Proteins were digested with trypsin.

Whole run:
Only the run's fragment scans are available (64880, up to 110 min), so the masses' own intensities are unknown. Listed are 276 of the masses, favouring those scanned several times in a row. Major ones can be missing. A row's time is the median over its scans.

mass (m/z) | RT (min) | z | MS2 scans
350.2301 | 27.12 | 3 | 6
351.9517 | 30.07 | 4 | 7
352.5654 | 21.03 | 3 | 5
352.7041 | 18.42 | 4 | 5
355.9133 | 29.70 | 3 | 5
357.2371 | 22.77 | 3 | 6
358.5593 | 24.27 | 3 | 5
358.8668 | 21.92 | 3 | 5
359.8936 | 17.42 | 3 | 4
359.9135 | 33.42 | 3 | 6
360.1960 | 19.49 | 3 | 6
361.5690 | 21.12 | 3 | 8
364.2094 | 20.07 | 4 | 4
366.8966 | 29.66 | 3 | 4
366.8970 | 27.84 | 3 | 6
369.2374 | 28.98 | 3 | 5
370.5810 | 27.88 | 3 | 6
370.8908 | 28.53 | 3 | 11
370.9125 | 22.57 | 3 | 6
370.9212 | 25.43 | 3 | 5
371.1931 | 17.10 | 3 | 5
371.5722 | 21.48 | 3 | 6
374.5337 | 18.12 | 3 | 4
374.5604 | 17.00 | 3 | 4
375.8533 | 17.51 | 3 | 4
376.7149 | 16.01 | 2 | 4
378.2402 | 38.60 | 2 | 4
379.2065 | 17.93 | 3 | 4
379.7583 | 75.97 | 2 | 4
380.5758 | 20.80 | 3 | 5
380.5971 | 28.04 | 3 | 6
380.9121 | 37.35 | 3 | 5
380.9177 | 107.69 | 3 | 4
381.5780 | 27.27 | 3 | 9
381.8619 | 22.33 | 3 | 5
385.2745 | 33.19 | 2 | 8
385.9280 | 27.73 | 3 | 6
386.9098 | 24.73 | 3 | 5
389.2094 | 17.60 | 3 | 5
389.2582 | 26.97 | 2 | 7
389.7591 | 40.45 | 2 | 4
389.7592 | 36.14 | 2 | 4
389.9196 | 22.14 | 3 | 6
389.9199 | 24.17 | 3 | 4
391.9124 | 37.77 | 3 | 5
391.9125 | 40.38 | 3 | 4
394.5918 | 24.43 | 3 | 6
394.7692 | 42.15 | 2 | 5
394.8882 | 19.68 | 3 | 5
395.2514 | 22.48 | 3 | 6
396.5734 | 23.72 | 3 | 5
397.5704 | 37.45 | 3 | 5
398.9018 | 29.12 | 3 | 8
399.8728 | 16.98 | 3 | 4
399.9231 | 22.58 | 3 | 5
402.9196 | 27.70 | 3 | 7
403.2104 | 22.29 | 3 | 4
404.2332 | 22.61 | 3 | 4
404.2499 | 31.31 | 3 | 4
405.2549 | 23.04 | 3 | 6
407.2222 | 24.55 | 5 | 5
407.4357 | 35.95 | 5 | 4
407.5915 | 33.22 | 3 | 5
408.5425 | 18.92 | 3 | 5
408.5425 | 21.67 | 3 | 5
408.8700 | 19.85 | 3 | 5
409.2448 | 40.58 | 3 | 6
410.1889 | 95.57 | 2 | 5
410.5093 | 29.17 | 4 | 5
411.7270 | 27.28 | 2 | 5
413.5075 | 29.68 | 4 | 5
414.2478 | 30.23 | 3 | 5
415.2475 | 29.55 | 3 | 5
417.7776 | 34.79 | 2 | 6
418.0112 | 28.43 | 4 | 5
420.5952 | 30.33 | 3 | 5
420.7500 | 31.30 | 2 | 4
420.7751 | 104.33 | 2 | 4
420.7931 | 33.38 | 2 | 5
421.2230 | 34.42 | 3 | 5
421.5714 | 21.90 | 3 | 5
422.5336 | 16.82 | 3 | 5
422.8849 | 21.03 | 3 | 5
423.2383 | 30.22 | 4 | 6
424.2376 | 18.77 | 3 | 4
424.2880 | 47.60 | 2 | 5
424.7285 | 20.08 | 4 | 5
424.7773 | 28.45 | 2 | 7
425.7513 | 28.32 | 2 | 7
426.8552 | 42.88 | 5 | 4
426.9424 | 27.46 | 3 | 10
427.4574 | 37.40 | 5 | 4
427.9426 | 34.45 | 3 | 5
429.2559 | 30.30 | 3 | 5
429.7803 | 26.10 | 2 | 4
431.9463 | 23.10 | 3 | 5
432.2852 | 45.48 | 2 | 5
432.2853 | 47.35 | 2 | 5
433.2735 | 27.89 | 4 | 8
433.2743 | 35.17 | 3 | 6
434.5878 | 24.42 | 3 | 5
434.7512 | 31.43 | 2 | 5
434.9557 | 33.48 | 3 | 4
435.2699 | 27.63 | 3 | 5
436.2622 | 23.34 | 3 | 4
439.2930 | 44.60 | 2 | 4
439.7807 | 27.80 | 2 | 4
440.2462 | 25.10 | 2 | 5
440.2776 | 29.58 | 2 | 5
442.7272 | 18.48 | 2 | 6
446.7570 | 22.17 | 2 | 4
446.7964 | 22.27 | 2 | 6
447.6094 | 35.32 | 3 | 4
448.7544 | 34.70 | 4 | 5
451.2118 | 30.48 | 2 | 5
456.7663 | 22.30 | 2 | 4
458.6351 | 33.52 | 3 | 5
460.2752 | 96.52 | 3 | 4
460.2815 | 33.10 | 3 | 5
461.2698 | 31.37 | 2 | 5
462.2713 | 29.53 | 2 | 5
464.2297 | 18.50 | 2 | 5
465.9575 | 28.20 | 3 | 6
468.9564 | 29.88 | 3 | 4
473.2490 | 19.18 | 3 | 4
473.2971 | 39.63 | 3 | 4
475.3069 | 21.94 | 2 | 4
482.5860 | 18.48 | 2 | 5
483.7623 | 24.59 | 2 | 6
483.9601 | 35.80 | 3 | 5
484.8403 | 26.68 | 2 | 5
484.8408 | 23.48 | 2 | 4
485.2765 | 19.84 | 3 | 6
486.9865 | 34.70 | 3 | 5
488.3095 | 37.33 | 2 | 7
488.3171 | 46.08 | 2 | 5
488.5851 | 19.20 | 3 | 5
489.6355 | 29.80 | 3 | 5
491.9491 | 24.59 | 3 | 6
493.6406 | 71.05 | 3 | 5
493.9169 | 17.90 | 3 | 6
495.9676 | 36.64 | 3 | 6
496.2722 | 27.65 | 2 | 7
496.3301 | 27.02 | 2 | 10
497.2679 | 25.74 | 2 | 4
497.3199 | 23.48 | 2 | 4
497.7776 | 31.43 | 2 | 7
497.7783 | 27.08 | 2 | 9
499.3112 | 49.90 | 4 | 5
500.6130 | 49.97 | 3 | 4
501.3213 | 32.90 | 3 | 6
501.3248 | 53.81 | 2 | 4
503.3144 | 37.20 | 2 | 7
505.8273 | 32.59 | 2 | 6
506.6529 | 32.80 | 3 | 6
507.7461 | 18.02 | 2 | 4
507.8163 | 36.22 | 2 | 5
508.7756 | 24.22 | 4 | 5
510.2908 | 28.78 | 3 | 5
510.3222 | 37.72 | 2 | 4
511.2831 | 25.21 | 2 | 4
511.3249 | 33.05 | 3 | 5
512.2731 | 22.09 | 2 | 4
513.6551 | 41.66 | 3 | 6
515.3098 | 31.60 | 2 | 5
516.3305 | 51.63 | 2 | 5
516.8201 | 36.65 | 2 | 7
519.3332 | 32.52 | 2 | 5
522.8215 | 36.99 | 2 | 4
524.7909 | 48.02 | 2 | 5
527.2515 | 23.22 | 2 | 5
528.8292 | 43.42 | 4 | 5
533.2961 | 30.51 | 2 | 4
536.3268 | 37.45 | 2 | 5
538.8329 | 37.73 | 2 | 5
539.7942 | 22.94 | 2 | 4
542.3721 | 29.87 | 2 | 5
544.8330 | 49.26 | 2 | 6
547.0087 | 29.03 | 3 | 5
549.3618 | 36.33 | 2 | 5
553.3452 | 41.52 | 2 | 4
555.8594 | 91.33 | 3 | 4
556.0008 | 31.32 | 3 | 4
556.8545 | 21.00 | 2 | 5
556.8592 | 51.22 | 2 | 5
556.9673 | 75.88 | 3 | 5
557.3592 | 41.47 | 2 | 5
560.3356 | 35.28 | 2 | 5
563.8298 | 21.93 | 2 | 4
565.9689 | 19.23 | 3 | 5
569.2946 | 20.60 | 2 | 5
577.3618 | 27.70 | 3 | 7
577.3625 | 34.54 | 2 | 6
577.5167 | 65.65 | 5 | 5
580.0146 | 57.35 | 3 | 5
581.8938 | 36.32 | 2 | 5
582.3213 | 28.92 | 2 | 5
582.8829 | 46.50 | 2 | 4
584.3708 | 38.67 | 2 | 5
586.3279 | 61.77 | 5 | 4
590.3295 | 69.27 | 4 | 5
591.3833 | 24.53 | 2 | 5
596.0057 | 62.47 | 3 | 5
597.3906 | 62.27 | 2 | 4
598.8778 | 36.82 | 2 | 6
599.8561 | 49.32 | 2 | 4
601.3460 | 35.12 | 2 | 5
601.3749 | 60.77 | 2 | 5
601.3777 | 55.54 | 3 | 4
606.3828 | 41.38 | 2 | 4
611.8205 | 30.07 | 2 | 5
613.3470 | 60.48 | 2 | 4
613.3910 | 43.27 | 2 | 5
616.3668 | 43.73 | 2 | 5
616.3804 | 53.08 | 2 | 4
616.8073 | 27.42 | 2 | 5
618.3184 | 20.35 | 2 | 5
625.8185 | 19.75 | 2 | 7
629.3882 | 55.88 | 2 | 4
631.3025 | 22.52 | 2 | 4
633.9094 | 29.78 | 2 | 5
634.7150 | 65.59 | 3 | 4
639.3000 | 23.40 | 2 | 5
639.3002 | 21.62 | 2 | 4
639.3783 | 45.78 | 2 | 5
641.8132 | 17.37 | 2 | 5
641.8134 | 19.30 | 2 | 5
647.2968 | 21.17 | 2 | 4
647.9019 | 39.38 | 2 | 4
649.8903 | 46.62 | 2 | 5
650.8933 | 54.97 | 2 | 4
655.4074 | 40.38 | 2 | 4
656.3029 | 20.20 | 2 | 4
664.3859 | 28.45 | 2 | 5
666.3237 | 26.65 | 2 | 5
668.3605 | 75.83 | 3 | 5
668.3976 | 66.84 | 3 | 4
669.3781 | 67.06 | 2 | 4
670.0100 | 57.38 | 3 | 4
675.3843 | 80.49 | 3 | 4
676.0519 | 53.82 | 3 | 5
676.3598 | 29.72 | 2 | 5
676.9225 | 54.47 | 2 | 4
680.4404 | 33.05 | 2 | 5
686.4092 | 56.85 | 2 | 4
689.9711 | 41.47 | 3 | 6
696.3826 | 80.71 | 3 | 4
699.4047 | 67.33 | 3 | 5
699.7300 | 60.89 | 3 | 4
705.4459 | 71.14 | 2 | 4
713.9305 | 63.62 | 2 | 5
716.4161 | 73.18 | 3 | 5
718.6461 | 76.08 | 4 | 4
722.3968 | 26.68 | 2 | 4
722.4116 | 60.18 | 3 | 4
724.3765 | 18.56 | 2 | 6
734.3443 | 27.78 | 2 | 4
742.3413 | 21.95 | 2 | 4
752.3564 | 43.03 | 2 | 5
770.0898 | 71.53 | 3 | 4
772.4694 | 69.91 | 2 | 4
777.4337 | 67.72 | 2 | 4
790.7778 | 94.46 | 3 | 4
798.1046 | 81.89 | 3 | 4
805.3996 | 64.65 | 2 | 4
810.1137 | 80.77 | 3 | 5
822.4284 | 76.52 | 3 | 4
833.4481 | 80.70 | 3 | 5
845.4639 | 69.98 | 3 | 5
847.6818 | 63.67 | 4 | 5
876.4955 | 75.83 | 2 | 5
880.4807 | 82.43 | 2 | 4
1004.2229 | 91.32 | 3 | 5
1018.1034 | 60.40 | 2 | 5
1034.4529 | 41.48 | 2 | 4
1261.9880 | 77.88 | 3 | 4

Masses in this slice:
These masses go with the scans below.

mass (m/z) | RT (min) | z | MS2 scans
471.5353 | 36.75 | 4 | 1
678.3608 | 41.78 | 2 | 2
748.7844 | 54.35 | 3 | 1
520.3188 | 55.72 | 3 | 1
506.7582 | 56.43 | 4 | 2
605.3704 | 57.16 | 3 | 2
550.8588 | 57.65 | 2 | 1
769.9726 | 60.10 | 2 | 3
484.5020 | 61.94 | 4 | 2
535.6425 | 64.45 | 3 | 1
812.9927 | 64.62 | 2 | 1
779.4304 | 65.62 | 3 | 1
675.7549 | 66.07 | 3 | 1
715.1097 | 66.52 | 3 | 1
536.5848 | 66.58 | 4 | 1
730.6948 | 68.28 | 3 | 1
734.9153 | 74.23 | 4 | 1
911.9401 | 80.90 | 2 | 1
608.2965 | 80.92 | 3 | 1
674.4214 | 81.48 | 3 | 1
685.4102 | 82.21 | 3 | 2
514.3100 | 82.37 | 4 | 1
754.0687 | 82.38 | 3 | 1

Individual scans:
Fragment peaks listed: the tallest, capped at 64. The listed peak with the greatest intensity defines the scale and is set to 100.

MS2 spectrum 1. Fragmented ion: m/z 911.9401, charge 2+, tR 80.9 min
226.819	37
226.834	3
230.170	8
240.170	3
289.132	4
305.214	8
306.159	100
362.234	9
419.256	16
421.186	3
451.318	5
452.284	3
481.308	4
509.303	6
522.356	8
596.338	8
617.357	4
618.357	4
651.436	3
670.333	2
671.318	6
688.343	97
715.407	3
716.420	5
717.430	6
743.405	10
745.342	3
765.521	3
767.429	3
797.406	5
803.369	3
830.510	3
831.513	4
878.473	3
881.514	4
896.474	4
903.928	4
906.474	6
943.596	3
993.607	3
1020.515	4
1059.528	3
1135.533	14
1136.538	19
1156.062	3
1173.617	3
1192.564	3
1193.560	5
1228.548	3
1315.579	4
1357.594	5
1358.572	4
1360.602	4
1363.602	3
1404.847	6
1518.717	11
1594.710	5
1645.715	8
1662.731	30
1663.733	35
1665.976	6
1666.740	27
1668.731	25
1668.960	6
Putative peptide: (tmtpro)-GFSFYNDGPLDMR
Posterior probability: 99%
Also possible: none close
Fragment annotation: y2 306.159, y3 421.186, y6 688.343, y7 803.369, b1 362.234, b2 509.303, b3 596.338, b4 743.405, b5 906.474, b6 1020.515, b7 1135.533, b8 1192.564, y2-17 289.132, y6-18 670.333, y6-17 671.318, a2 481.308, a4 715.407, a5 878.473, intact tag 305.214, b7 isotope 1136.538

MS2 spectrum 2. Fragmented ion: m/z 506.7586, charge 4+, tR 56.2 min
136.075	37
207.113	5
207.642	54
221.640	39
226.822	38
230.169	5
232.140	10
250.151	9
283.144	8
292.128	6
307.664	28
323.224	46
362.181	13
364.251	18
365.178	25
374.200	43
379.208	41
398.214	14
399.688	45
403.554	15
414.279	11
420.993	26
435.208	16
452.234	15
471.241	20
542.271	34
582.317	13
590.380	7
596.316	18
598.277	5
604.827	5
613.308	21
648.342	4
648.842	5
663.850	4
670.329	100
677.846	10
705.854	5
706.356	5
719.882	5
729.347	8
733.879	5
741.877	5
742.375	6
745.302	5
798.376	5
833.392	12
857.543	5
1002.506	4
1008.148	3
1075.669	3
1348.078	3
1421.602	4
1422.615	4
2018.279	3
Putative peptide: not identified

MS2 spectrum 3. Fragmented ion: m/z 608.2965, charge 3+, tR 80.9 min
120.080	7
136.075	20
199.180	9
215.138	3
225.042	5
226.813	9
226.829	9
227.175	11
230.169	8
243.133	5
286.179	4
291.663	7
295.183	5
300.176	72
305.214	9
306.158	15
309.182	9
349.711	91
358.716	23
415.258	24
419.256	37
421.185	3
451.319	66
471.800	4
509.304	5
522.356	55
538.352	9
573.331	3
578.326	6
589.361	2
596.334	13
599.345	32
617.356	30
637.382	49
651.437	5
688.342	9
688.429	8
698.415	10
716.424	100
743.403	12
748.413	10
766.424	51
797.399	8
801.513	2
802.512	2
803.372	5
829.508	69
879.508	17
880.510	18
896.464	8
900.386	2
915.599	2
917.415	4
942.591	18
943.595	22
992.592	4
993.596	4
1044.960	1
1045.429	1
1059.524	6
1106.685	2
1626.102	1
The same neutral mass as scan 1, at another charge and at about the same time. Shared peaks include scan 1's b2, b3, b4, y2, y3, y6 and y7.
Putative peptide: (tmtpro)-GFSFYNDGPLDMR
Posterior probability: 90%
Also possible: none close
Fragment annotation: y2 306.158, y3 421.185, y6 688.342, y7 803.372, y8 917.415, b2 509.304, b3 596.334, b4 743.403, y8-17 900.386, b3-18 578.326, imm. F 120.080, imm. Y 136.075, intact tag 305.214

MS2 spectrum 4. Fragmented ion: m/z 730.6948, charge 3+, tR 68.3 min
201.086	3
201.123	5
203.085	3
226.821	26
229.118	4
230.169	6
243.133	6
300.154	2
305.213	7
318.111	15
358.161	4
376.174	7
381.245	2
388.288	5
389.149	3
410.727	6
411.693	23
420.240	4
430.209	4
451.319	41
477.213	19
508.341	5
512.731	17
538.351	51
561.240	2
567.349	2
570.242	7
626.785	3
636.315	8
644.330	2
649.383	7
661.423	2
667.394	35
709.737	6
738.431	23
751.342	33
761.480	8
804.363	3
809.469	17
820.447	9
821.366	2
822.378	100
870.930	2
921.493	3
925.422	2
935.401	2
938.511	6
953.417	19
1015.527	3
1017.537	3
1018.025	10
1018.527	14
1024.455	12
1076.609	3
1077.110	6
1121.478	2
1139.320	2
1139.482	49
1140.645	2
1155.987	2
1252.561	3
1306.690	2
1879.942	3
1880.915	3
Putative peptide: (tmtpro)-DSEDAMADLEAAESK(tmtpro)
Posterior probability: 99%
Also possible: none close
Fragment annotation: y1 451.319, y2 538.351, y3 667.394, y4 738.431, y5 809.469, y6 938.511, b1 420.240, b3 636.315, b4 751.342, b5 822.378, b6 953.417, b7 1024.455, b8 1139.482, b9 1252.561, y3-18 649.383, b5-18 804.363, b6-18 935.401, b8-18 1121.478, a6 925.422, EA internal 201.086, DL-28 internal 201.123, AM internal 203.085, DL internal 229.118, LE internal 243.133, ADL internal 300.154, DAM internal 318.111, DLE internal 358.161, DAMA internal 389.149, intact tag 305.213

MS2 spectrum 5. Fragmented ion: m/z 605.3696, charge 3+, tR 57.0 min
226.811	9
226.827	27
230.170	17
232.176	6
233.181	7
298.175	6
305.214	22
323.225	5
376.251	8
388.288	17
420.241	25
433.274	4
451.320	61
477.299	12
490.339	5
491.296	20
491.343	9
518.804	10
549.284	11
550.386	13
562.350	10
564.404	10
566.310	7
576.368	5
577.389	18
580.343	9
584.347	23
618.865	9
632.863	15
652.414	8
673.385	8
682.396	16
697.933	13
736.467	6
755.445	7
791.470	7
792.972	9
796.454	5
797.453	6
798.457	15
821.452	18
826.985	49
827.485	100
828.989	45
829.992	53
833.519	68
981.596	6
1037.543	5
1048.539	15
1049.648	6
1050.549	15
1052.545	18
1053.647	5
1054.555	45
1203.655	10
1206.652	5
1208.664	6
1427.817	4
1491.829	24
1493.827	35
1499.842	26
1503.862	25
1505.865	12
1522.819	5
Putative peptide: (tmtpro)-DEK(tmtpro)PWVK(tmtpro)
Posterior probability: 99%
Also possible: none close
Fragment annotation: y1 451.320, y2 550.386, y3 736.467, y4 833.519, y6^2 697.933, b1 420.241, b2 549.284, b3^2 491.296, b5^2 632.863, b6^2 682.396, b6-18^2 673.385, intact tag 305.214

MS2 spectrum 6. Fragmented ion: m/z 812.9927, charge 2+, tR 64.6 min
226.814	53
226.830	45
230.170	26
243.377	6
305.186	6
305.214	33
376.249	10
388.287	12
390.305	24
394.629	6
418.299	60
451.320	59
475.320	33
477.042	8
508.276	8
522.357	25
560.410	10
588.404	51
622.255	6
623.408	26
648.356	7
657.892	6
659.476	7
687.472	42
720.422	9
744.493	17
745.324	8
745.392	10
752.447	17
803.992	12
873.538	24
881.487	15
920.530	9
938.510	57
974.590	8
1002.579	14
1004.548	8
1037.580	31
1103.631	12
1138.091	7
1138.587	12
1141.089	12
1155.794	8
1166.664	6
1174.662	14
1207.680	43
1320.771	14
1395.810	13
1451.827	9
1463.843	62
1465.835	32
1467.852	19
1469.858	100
Putative peptide: (tmtpro)-IGLVGEETAK(tmtpro)
Posterior probability: 99%
Also possible: none close
Fragment annotation: y1 451.320, y2 522.357, y3 623.408, y4 752.447, y5 881.487, y6 938.510, y7 1037.580, y9 1207.680, b1 418.299, b2 475.320, b3 588.404, b4 687.472, b5 744.493, b6 873.538, b7 1002.579, b8 1103.631, b9 1174.662, a1 390.305, a3 560.410, a4 659.476, a7 974.590, precursor-18^2 803.992, intact tag 305.214

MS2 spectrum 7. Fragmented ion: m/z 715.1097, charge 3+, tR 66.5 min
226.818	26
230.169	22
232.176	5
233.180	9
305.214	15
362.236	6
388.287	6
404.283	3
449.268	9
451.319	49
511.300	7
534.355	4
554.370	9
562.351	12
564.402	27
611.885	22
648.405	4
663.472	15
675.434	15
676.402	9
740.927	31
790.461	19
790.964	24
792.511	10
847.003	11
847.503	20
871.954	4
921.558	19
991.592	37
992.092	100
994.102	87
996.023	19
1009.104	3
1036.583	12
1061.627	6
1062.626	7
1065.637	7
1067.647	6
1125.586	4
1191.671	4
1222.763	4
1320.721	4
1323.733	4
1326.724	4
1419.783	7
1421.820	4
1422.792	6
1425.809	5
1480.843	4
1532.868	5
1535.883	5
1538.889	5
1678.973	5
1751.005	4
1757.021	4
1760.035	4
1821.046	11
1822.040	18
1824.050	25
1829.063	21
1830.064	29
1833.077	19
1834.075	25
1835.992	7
Putative peptide: (tmtpro)-GSLLK(tmtpro)DEEVIK(tmtpro)
Posterior probability: 99%
Also possible: none close
Fragment annotation: y1 451.319, y2 564.402, y3 663.472, y4 792.511, y5 921.558, y6 1036.583, b1 362.236, b2 449.268, b3 562.351, b4 675.434, b5^2 554.370, b6 1222.763, b6^2 611.885, b7^2 676.402, b8 1480.843, b8^2 740.927, b9^2 790.461, b10^2 847.003, a3 534.355, intact tag 305.214, b9^2 isotope 790.964, b10^2 isotope 847.503

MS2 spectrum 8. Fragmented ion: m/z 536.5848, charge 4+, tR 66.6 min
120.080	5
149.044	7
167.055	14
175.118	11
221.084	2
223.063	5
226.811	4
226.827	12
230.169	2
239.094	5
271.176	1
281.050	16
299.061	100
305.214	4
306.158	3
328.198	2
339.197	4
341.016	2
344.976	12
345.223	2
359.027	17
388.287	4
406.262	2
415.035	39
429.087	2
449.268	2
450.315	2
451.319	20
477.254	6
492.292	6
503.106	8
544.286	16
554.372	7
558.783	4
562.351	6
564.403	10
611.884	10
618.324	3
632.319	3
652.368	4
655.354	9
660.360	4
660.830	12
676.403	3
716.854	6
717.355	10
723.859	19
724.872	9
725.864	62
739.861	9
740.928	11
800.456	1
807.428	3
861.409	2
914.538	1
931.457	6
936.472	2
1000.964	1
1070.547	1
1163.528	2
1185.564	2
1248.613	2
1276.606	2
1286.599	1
The same neutral mass as scan 7, at another charge and at about the same time. The peaks in common include that scan's b2, b3, b5^2, b6^2, b7^2, b8^2, y1 and y2.
Putative peptide: (tmtpro)-GSLLK(tmtpro)DEEVIK(tmtpro)
Posterior probability: 90%
Also possible: none close
Fragment annotation: y1 451.319, y2 564.403, b2 449.268, b3 562.351, b5^2 554.372, b6^2 611.884, b7^2 676.403, b8^2 740.928, intact tag 305.214

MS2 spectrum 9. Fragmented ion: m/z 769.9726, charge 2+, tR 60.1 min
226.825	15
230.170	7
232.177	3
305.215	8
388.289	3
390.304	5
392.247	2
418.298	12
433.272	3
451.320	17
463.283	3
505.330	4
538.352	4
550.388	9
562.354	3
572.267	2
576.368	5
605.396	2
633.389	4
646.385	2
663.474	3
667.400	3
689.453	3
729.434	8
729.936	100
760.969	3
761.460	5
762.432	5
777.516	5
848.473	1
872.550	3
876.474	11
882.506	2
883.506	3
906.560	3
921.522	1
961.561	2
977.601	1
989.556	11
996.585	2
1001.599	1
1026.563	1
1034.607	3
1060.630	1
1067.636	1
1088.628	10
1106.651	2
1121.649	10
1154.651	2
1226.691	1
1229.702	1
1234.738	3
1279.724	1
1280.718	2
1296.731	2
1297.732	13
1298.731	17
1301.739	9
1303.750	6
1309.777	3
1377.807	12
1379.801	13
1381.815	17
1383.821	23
Putative peptide: (tmtpro)-ISGAENIVK(tmtpro)
Posterior probability: 99%
Also possible: none close
Fragment annotation: y1 451.320, y2 550.388, y3 663.474, y4 777.516, y5 906.560, y6 977.601, y8 1121.649, b1 418.298, b2 505.330, b3 562.354, b4 633.389, b5 762.432, b6 876.474, b7 989.556, b8 1088.628, a1 390.304, a4 605.396, a7 961.561, a8 1060.630, precursor-18^2 760.969, precursor-17^2 761.460, intact tag 305.215

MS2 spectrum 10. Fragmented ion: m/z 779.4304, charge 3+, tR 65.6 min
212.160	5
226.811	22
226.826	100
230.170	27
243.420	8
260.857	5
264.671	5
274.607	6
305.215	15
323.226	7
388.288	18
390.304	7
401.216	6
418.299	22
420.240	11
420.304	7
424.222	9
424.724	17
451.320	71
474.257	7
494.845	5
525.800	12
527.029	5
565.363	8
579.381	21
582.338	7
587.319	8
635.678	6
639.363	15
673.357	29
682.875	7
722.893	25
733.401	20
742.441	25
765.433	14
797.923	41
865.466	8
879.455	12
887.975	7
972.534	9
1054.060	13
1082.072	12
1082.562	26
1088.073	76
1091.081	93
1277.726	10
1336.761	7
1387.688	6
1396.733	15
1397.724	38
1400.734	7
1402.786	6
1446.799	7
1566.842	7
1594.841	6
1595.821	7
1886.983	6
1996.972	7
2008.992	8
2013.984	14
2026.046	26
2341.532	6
Putative peptide: (tmtpro)-LARFEELNSTEYQK(tmtpro)
Posterior probability: 99%
Also possible: none close
Fragment annotation: y1 451.320, y2 579.381, y3 742.441, y5 972.534, b1 418.299, b3^2 323.226, b6^2 525.800, b7^2 582.338, b8 1277.726, b8^2 639.363, b9^2 682.875, b10^2 733.401, b11 1594.841, b11^2 797.923, b12^2 879.455, y9-18 1397.724, a1 390.304, a11 1566.842, intact tag 305.215

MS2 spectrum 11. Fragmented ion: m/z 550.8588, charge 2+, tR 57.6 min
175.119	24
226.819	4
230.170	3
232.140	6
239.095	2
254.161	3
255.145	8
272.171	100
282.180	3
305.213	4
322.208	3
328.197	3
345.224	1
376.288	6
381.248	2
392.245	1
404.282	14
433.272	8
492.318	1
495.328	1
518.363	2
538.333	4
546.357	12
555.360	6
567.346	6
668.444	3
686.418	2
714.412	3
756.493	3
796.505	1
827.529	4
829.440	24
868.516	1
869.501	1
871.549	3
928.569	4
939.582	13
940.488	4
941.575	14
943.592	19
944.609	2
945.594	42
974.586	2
Putative peptide: (tmtpro)-QIPIAVR
Posterior probability: 65%
Also possible: (tmtpro)-QIPLAVR 35%
Leucine and isoleucine cannot be told apart here.
Fragment annotation (best match): y1 175.119, y3 345.224, y5 555.360, y6 668.444, b1 433.272, b2 546.357, b4 756.493, b5 827.529, y3-17 328.197, y5-17 538.333, a2 518.363, intact tag 305.213

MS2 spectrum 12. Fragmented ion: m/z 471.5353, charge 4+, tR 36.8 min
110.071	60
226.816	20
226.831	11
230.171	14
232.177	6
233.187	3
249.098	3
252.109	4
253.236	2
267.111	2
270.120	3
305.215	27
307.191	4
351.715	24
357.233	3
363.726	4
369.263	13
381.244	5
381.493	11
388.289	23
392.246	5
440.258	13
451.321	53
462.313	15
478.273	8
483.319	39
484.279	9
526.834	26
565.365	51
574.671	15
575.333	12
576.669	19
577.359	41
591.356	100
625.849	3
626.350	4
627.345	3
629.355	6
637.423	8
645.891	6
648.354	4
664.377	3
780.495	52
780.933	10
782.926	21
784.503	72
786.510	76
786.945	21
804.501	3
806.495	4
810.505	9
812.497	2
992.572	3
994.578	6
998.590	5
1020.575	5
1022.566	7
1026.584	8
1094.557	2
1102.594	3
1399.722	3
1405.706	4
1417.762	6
Putative peptide: (tmtpro)-K(tmtpro)LDSEHNK(tmtpro)
Posterior probability: 99%
Also possible: none close
Fragment annotation: y1 451.321, y2 565.365, y3^2 351.715, b1^2 369.263, b3^2 483.319, b4^2 526.834, b5^2 591.356, b6^3 440.258, b7^3 478.273, imm. H 110.071, intact tag 305.215

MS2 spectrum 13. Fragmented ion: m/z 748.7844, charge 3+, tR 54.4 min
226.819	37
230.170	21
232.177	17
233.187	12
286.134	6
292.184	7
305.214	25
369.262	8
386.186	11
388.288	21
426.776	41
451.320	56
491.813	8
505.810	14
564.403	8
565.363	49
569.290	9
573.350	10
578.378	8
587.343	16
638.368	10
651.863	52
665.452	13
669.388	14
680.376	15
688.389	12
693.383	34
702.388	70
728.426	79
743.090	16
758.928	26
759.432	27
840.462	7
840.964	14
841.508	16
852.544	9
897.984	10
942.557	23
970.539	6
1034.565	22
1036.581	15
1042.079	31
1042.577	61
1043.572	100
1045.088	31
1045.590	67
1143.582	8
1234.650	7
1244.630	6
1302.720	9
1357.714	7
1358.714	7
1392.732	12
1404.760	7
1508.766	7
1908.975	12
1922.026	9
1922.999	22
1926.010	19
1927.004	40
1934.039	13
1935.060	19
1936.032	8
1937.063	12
Putative peptide: (tmtpro)-K(tmtpro)QATQGDELTIK(tmtpro)
Posterior probability: 90%
Also possible: none close
Fragment annotation: y1 451.320, y2 564.403, y3 665.452, b1^2 369.262, b7^2 669.388, intact tag 305.214
Probably co-isolated: (tmtpro)-K(tmtpro)DGTYETIYNK(tmtpro), 3+, precursor 748.76. Ions: y2 565.363, y3 728.426, y4 841.508, b2 852.544, y5 942.557, b6 1302.720, y9 1392.732

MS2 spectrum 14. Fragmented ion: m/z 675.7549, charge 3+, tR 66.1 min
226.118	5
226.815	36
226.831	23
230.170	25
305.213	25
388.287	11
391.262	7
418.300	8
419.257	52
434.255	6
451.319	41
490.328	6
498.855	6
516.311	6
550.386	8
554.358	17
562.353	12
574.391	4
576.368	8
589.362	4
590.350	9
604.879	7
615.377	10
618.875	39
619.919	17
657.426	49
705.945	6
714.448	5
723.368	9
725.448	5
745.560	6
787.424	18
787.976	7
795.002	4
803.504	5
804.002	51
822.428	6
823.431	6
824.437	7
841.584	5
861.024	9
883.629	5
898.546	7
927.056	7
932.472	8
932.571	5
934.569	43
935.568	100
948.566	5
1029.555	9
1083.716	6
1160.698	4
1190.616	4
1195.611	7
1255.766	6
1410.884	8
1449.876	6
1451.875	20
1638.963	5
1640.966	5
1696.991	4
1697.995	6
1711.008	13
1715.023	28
Putative peptide: (tmtpro)-NPVGDLELK(tmtpro)K(tmtpro)
Posterior probability: 99%
Also possible: none close
Fragment annotation: y1 451.319, y2 883.629, y3^2 498.855, y5^2 619.919, y7 1410.884, y7^2 705.945, y9^2 804.002, b1 419.257, b2 516.311, b3 615.377, b5 787.424, b7 1029.555, b9^2 787.976, y9-18^2 795.002, a1 391.262, intact tag 305.213

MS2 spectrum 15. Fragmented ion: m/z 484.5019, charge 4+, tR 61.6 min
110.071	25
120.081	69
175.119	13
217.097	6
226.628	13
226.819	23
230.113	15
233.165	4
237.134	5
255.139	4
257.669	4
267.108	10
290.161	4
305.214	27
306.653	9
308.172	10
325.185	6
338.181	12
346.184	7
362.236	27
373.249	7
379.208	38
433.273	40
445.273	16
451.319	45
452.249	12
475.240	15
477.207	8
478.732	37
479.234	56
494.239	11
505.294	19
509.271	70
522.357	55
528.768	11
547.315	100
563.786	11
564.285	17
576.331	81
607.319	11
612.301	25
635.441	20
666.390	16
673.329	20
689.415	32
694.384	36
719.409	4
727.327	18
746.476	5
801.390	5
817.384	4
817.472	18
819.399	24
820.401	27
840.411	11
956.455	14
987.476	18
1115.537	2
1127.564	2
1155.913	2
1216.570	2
Putative peptide: (tmtpro)-M(ox)GPITQFIDHHYR
Posterior probability: 99%
Also possible: none close
Fragment annotation: y1 175.119, y2 338.181, y3 475.240, y4 612.301, y4^2 306.653, y5 727.327, y6 840.411, y7 987.476, y7^2 494.239, y8 1115.537, b1 452.249, b2 509.271, b4 719.409, b2-64 445.273, imm. H 110.071, imm. F 120.081, intact tag 305.214

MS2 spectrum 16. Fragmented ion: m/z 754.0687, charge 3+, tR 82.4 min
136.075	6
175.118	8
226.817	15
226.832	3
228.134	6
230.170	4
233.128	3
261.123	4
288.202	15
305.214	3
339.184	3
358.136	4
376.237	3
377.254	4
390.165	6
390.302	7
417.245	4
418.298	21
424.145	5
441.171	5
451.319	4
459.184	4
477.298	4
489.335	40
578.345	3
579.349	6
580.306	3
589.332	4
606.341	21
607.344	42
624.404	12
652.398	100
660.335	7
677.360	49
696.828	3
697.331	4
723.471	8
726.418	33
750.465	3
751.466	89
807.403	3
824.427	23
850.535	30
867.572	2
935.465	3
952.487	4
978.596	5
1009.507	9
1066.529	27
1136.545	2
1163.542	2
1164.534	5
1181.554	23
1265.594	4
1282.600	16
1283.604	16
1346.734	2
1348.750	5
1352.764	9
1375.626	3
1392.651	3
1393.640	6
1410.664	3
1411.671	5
Putative peptide: (tmtpro)-IAYVVQTN(deam)GGQFPYELR
Posterior probability: 99%
Also possible: none close
Fragment annotation: y1 175.118, y2 288.202, y3 417.245, y4 580.306, y5 677.360, y5^2 339.184, y6 824.427, y7 952.487, y8 1009.507, y9 1066.529, y10 1181.554, y11 1282.600, y12 1410.664, b1 418.298, b2 489.335, b3 652.398, b4 751.466, b5 850.535, b6 978.596, y5-17 660.335, y6-17 807.403, y7-17 935.465, y10-18 1163.542, y10-17 1164.534, y12-18 1392.651, y12-17 1393.640, y12-18^2 696.828, a1 390.302, a3 624.404, a4 723.471, VQ internal 228.134, PY-28 internal 233.128, PY internal 261.123, N(deam)GGQ internal 358.136, PYE internal 390.165, imm. Y 136.075, intact tag 305.214, y12-18^2 isotope 697.331, y11 isotope 1283.604, y12 isotope 1411.671

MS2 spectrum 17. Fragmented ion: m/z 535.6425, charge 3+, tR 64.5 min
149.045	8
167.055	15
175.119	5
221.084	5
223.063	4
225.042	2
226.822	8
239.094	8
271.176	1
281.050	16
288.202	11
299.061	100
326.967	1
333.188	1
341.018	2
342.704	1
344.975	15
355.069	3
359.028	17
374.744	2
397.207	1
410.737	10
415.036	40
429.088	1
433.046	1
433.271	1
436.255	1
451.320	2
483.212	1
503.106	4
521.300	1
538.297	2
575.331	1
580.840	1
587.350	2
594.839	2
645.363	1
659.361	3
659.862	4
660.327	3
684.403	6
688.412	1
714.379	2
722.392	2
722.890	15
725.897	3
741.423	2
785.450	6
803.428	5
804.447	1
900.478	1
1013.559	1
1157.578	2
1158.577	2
Putative peptide: (tmtpro)-MRLDTPGLEIR
Posterior probability: 99%
Also possible: none close
Fragment annotation: y1 175.119, y2 288.202, y5 587.350, y6 684.403, y6^2 342.704, y7 785.450, y8 900.478, y9 1013.559, b1 436.255, b4^2 410.737, b7^2 538.297, b8^2 594.839, b9^2 659.361, y2-17 271.176, b2-17 575.331, b3-17 688.412, b9^2 isotope 659.862

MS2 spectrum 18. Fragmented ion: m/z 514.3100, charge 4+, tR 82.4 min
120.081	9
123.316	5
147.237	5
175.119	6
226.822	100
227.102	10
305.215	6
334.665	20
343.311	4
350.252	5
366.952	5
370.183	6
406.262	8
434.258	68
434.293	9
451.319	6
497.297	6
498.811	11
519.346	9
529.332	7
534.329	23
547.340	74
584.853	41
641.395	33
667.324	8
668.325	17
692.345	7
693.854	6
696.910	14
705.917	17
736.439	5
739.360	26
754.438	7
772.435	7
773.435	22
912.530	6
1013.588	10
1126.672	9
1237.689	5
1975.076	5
Putative peptide: (tmtpro)-ELPELTAEFIK(tmtpro)R
Posterior probability: 99%
Also possible: none close
Fragment annotation: y1 175.119, y4^2 434.293, y5^2 498.811, y6^2 534.329, y7^2 584.853, y8^2 641.395, y9^2 705.917, y10^2 754.438, b1 434.258, b2 547.340, b4 773.435, y9-18^2 696.910, b2-18 529.332, a1 406.262, a2 519.346, PE internal 227.102, imm. F 120.081, intact tag 305.215

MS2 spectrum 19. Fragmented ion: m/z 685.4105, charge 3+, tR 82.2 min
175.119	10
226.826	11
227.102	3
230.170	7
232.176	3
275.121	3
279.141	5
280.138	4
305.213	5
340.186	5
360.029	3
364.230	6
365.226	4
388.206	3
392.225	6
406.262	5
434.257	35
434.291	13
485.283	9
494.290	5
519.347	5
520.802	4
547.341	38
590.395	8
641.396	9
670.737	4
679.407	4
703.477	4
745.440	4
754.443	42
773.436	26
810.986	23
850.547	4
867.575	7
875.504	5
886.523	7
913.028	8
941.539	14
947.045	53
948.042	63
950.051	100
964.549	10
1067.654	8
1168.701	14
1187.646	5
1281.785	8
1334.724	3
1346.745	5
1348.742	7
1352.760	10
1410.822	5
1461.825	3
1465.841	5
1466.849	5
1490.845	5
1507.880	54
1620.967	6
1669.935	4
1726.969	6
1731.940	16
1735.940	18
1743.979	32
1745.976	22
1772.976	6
The same neutral mass as scan 18, at another charge and at about the same time. Shared peaks include scan 18's b1, b2, b4, y1, y4^2, y8^2 and y10^2.
Putative peptide: (tmtpro)-ELPELTAEFIK(tmtpro)R
Posterior probability: 99%
Also possible: none close
Fragment annotation: y1 175.119, y4 867.575, y4^2 434.291, y6 1067.654, y7 1168.701, y8 1281.785, y8^2 641.396, y9 1410.822, y10 1507.880, y10^2 754.443, y11 1620.967, y11^2 810.986, b1 434.257, b2 547.341, b4 773.436, b5 886.523, b8 1187.646, b9 1334.724, y2-17 590.395, y3-17 703.477, y4-17 850.547, y10-17 1490.845, y10-18^2 745.440, a1 406.262, a2 519.347, precursor-18^3 679.407, PE internal 227.102, LPE internal 340.186, intact tag 305.213

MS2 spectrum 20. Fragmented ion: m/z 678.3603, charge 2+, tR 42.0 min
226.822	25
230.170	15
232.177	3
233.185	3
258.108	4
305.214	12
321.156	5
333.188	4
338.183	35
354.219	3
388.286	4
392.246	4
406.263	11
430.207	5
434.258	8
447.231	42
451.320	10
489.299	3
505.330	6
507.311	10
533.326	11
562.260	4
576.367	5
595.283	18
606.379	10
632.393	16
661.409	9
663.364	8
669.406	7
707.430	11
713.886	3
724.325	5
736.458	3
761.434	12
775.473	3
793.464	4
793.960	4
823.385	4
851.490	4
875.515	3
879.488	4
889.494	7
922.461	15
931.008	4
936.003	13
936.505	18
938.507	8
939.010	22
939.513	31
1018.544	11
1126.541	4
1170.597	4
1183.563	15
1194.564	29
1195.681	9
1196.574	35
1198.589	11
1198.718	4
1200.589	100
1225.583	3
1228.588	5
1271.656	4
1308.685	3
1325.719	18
Putative peptide: (tmtpro)-EVVEQEYR
Posterior probability: 99%
Also possible: none close
Fragment annotation: y2 338.183, y4 595.283, y5 724.325, y6 823.385, y7 922.461, b1 434.258, b2 533.326, b3 632.393, b4 761.434, b5 889.494, b6 1018.544, y2-17 321.156, a1 406.263, a2 505.330, intact tag 305.214

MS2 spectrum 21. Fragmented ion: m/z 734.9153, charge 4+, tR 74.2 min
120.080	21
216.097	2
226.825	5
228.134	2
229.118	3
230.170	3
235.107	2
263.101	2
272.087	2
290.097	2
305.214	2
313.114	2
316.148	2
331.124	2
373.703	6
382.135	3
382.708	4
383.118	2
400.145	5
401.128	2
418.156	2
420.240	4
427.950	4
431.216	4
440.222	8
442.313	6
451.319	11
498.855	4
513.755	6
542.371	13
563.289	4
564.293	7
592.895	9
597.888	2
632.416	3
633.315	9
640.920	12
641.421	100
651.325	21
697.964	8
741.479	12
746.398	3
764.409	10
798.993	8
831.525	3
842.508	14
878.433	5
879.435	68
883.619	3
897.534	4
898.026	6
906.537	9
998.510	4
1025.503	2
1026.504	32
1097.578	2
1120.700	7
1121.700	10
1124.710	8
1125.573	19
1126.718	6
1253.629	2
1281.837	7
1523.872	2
Putative peptide: (tmtpro)-DGSSIDFVQSDSLPTSLK(tmtpro)K(tmtpro)
Posterior probability: 99%
Also possible: none close
Fragment annotation: y1 451.319, y2 883.619, y2^2 442.313, y3^2 498.855, y4^2 542.371, y5^2 592.895, y6 1281.837, y6^2 641.421, y6^3 427.950, y7^2 697.964, y8^2 741.479, y9^2 798.993, y10^2 842.508, y11^2 906.537, b1 420.240, b3 564.293, b4 651.325, b5 764.409, b6 879.435, b7 1026.504, b8 1125.573, b9 1253.629, y6-18^2 632.416, y11-18^2 897.534, y11-17^2 898.026, b4-18 633.315, b5-18 746.398, a7 998.510, a8 1097.578, QS internal 216.097, VQ internal 228.134, ID internal 229.118, DF-28 internal 235.107, DF internal 263.101, SDS-18 internal 272.087, SDS internal 290.097, QSD-18 internal 313.114, SID internal 316.148, QSD internal 331.124, QSDS internal 418.156, PTSLK(tmtpro) internal 831.525, imm. F 120.080, intact tag 305.214

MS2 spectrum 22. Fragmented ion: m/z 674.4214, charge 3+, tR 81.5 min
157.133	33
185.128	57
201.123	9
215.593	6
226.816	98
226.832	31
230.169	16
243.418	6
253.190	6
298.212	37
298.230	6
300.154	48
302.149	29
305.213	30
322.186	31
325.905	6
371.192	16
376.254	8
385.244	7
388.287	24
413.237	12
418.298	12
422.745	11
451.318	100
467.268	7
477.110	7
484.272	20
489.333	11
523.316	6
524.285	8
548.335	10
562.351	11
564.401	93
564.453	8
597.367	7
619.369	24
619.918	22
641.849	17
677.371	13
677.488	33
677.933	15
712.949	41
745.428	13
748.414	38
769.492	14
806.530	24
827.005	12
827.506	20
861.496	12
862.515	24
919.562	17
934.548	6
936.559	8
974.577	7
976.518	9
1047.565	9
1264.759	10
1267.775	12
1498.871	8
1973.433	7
Putative peptide: ALLADIADK(tmtpro)ELLK(tmtpro)
Posterior probability: 99%
Also possible: none close
Fragment annotation: y1 451.318, y2 564.401, y3 677.488, y4 806.530, y5^2 619.918, y7^2 712.949, y8^2 769.492, y9^2 827.005, y10^2 862.515, b2 185.128, b3 298.212, b5 484.272, a2 157.133, LAD internal 300.154, ADIA internal 371.192, LLAD internal 413.237, DK(tmtpro) internal 548.335, K(tmtpro)E internal 562.351, ADK(tmtpro) internal 619.369, ADK(tmtpro)E internal 748.414, intact tag 305.213, y9^2 isotope 827.506

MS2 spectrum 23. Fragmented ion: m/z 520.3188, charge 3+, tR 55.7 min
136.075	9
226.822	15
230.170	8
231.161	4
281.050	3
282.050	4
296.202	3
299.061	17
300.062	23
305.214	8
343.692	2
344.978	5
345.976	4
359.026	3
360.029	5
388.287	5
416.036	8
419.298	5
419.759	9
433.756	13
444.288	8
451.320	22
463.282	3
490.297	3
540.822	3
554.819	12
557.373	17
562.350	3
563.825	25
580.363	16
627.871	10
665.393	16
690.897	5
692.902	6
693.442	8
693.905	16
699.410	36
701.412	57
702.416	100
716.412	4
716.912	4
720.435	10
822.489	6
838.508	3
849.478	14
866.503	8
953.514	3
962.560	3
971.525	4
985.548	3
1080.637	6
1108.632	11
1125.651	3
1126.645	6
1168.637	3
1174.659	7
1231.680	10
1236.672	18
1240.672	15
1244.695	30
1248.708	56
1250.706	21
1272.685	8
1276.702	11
Putative peptide: (tmtpro)-RLYELEK(tmtpro)
Posterior probability: 99%
Also possible: none close
Fragment annotation: y1 451.320, y2 580.363, y3 693.442, y4 822.489, y5 985.548, b1^2 231.161, b4 866.503, b4^2 433.756, b5^2 490.297, b6 1108.632, b6^2 554.819, y2-18 562.350, y6-18^2 540.822, b2-17 557.373, b3-17 720.435, b4-17 849.478, b5-17 962.560, a4 838.508, a6 1080.637, imm. Y 136.075, intact tag 305.214

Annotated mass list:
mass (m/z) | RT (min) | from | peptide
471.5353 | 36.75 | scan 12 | (tmtpro)-K(tmtpro)LDSEHNK(tmtpro)
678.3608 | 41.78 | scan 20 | (tmtpro)-EVVEQEYR
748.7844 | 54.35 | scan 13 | (tmtpro)-K(tmtpro)QATQGDELTIK(tmtpro)
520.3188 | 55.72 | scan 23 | (tmtpro)-RLYELEK(tmtpro)
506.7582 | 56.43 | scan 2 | unlabelled
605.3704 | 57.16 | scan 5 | (tmtpro)-DEK(tmtpro)PWVK(tmtpro)
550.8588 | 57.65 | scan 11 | (tmtpro)-QIPIAVR (I or L uncertain)
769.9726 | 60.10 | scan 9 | (tmtpro)-ISGAENIVK(tmtpro)
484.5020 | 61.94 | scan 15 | (tmtpro)-M(ox)GPITQFIDHHYR
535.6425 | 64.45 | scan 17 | (tmtpro)-MRLDTPGLEIR
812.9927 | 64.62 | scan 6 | (tmtpro)-IGLVGEETAK(tmtpro)
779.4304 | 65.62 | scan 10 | (tmtpro)-LARFEELNSTEYQK(tmtpro)
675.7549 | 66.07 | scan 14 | (tmtpro)-NPVGDLELK(tmtpro)K(tmtpro)
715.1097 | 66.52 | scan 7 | (tmtpro)-GSLLK(tmtpro)DEEVIK(tmtpro)
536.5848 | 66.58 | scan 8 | (tmtpro)-GSLLK(tmtpro)DEEVIK(tmtpro)
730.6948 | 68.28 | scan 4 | (tmtpro)-DSEDAMADLEAAESK(tmtpro)
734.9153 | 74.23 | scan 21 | (tmtpro)-DGSSIDFVQSDSLPTSLK(tmtpro)K(tmtpro)
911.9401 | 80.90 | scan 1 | (tmtpro)-GFSFYNDGPLDMR
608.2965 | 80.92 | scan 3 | (tmtpro)-GFSFYNDGPLDMR
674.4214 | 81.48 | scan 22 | ALLADIADK(tmtpro)ELLK(tmtpro)
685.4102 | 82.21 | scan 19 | (tmtpro)-ELPELTAEFIK(tmtpro)R
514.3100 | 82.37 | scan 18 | (tmtpro)-ELPELTAEFIK(tmtpro)R
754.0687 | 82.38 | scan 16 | (tmtpro)-IAYVVQTN(deam)GGQFPYELR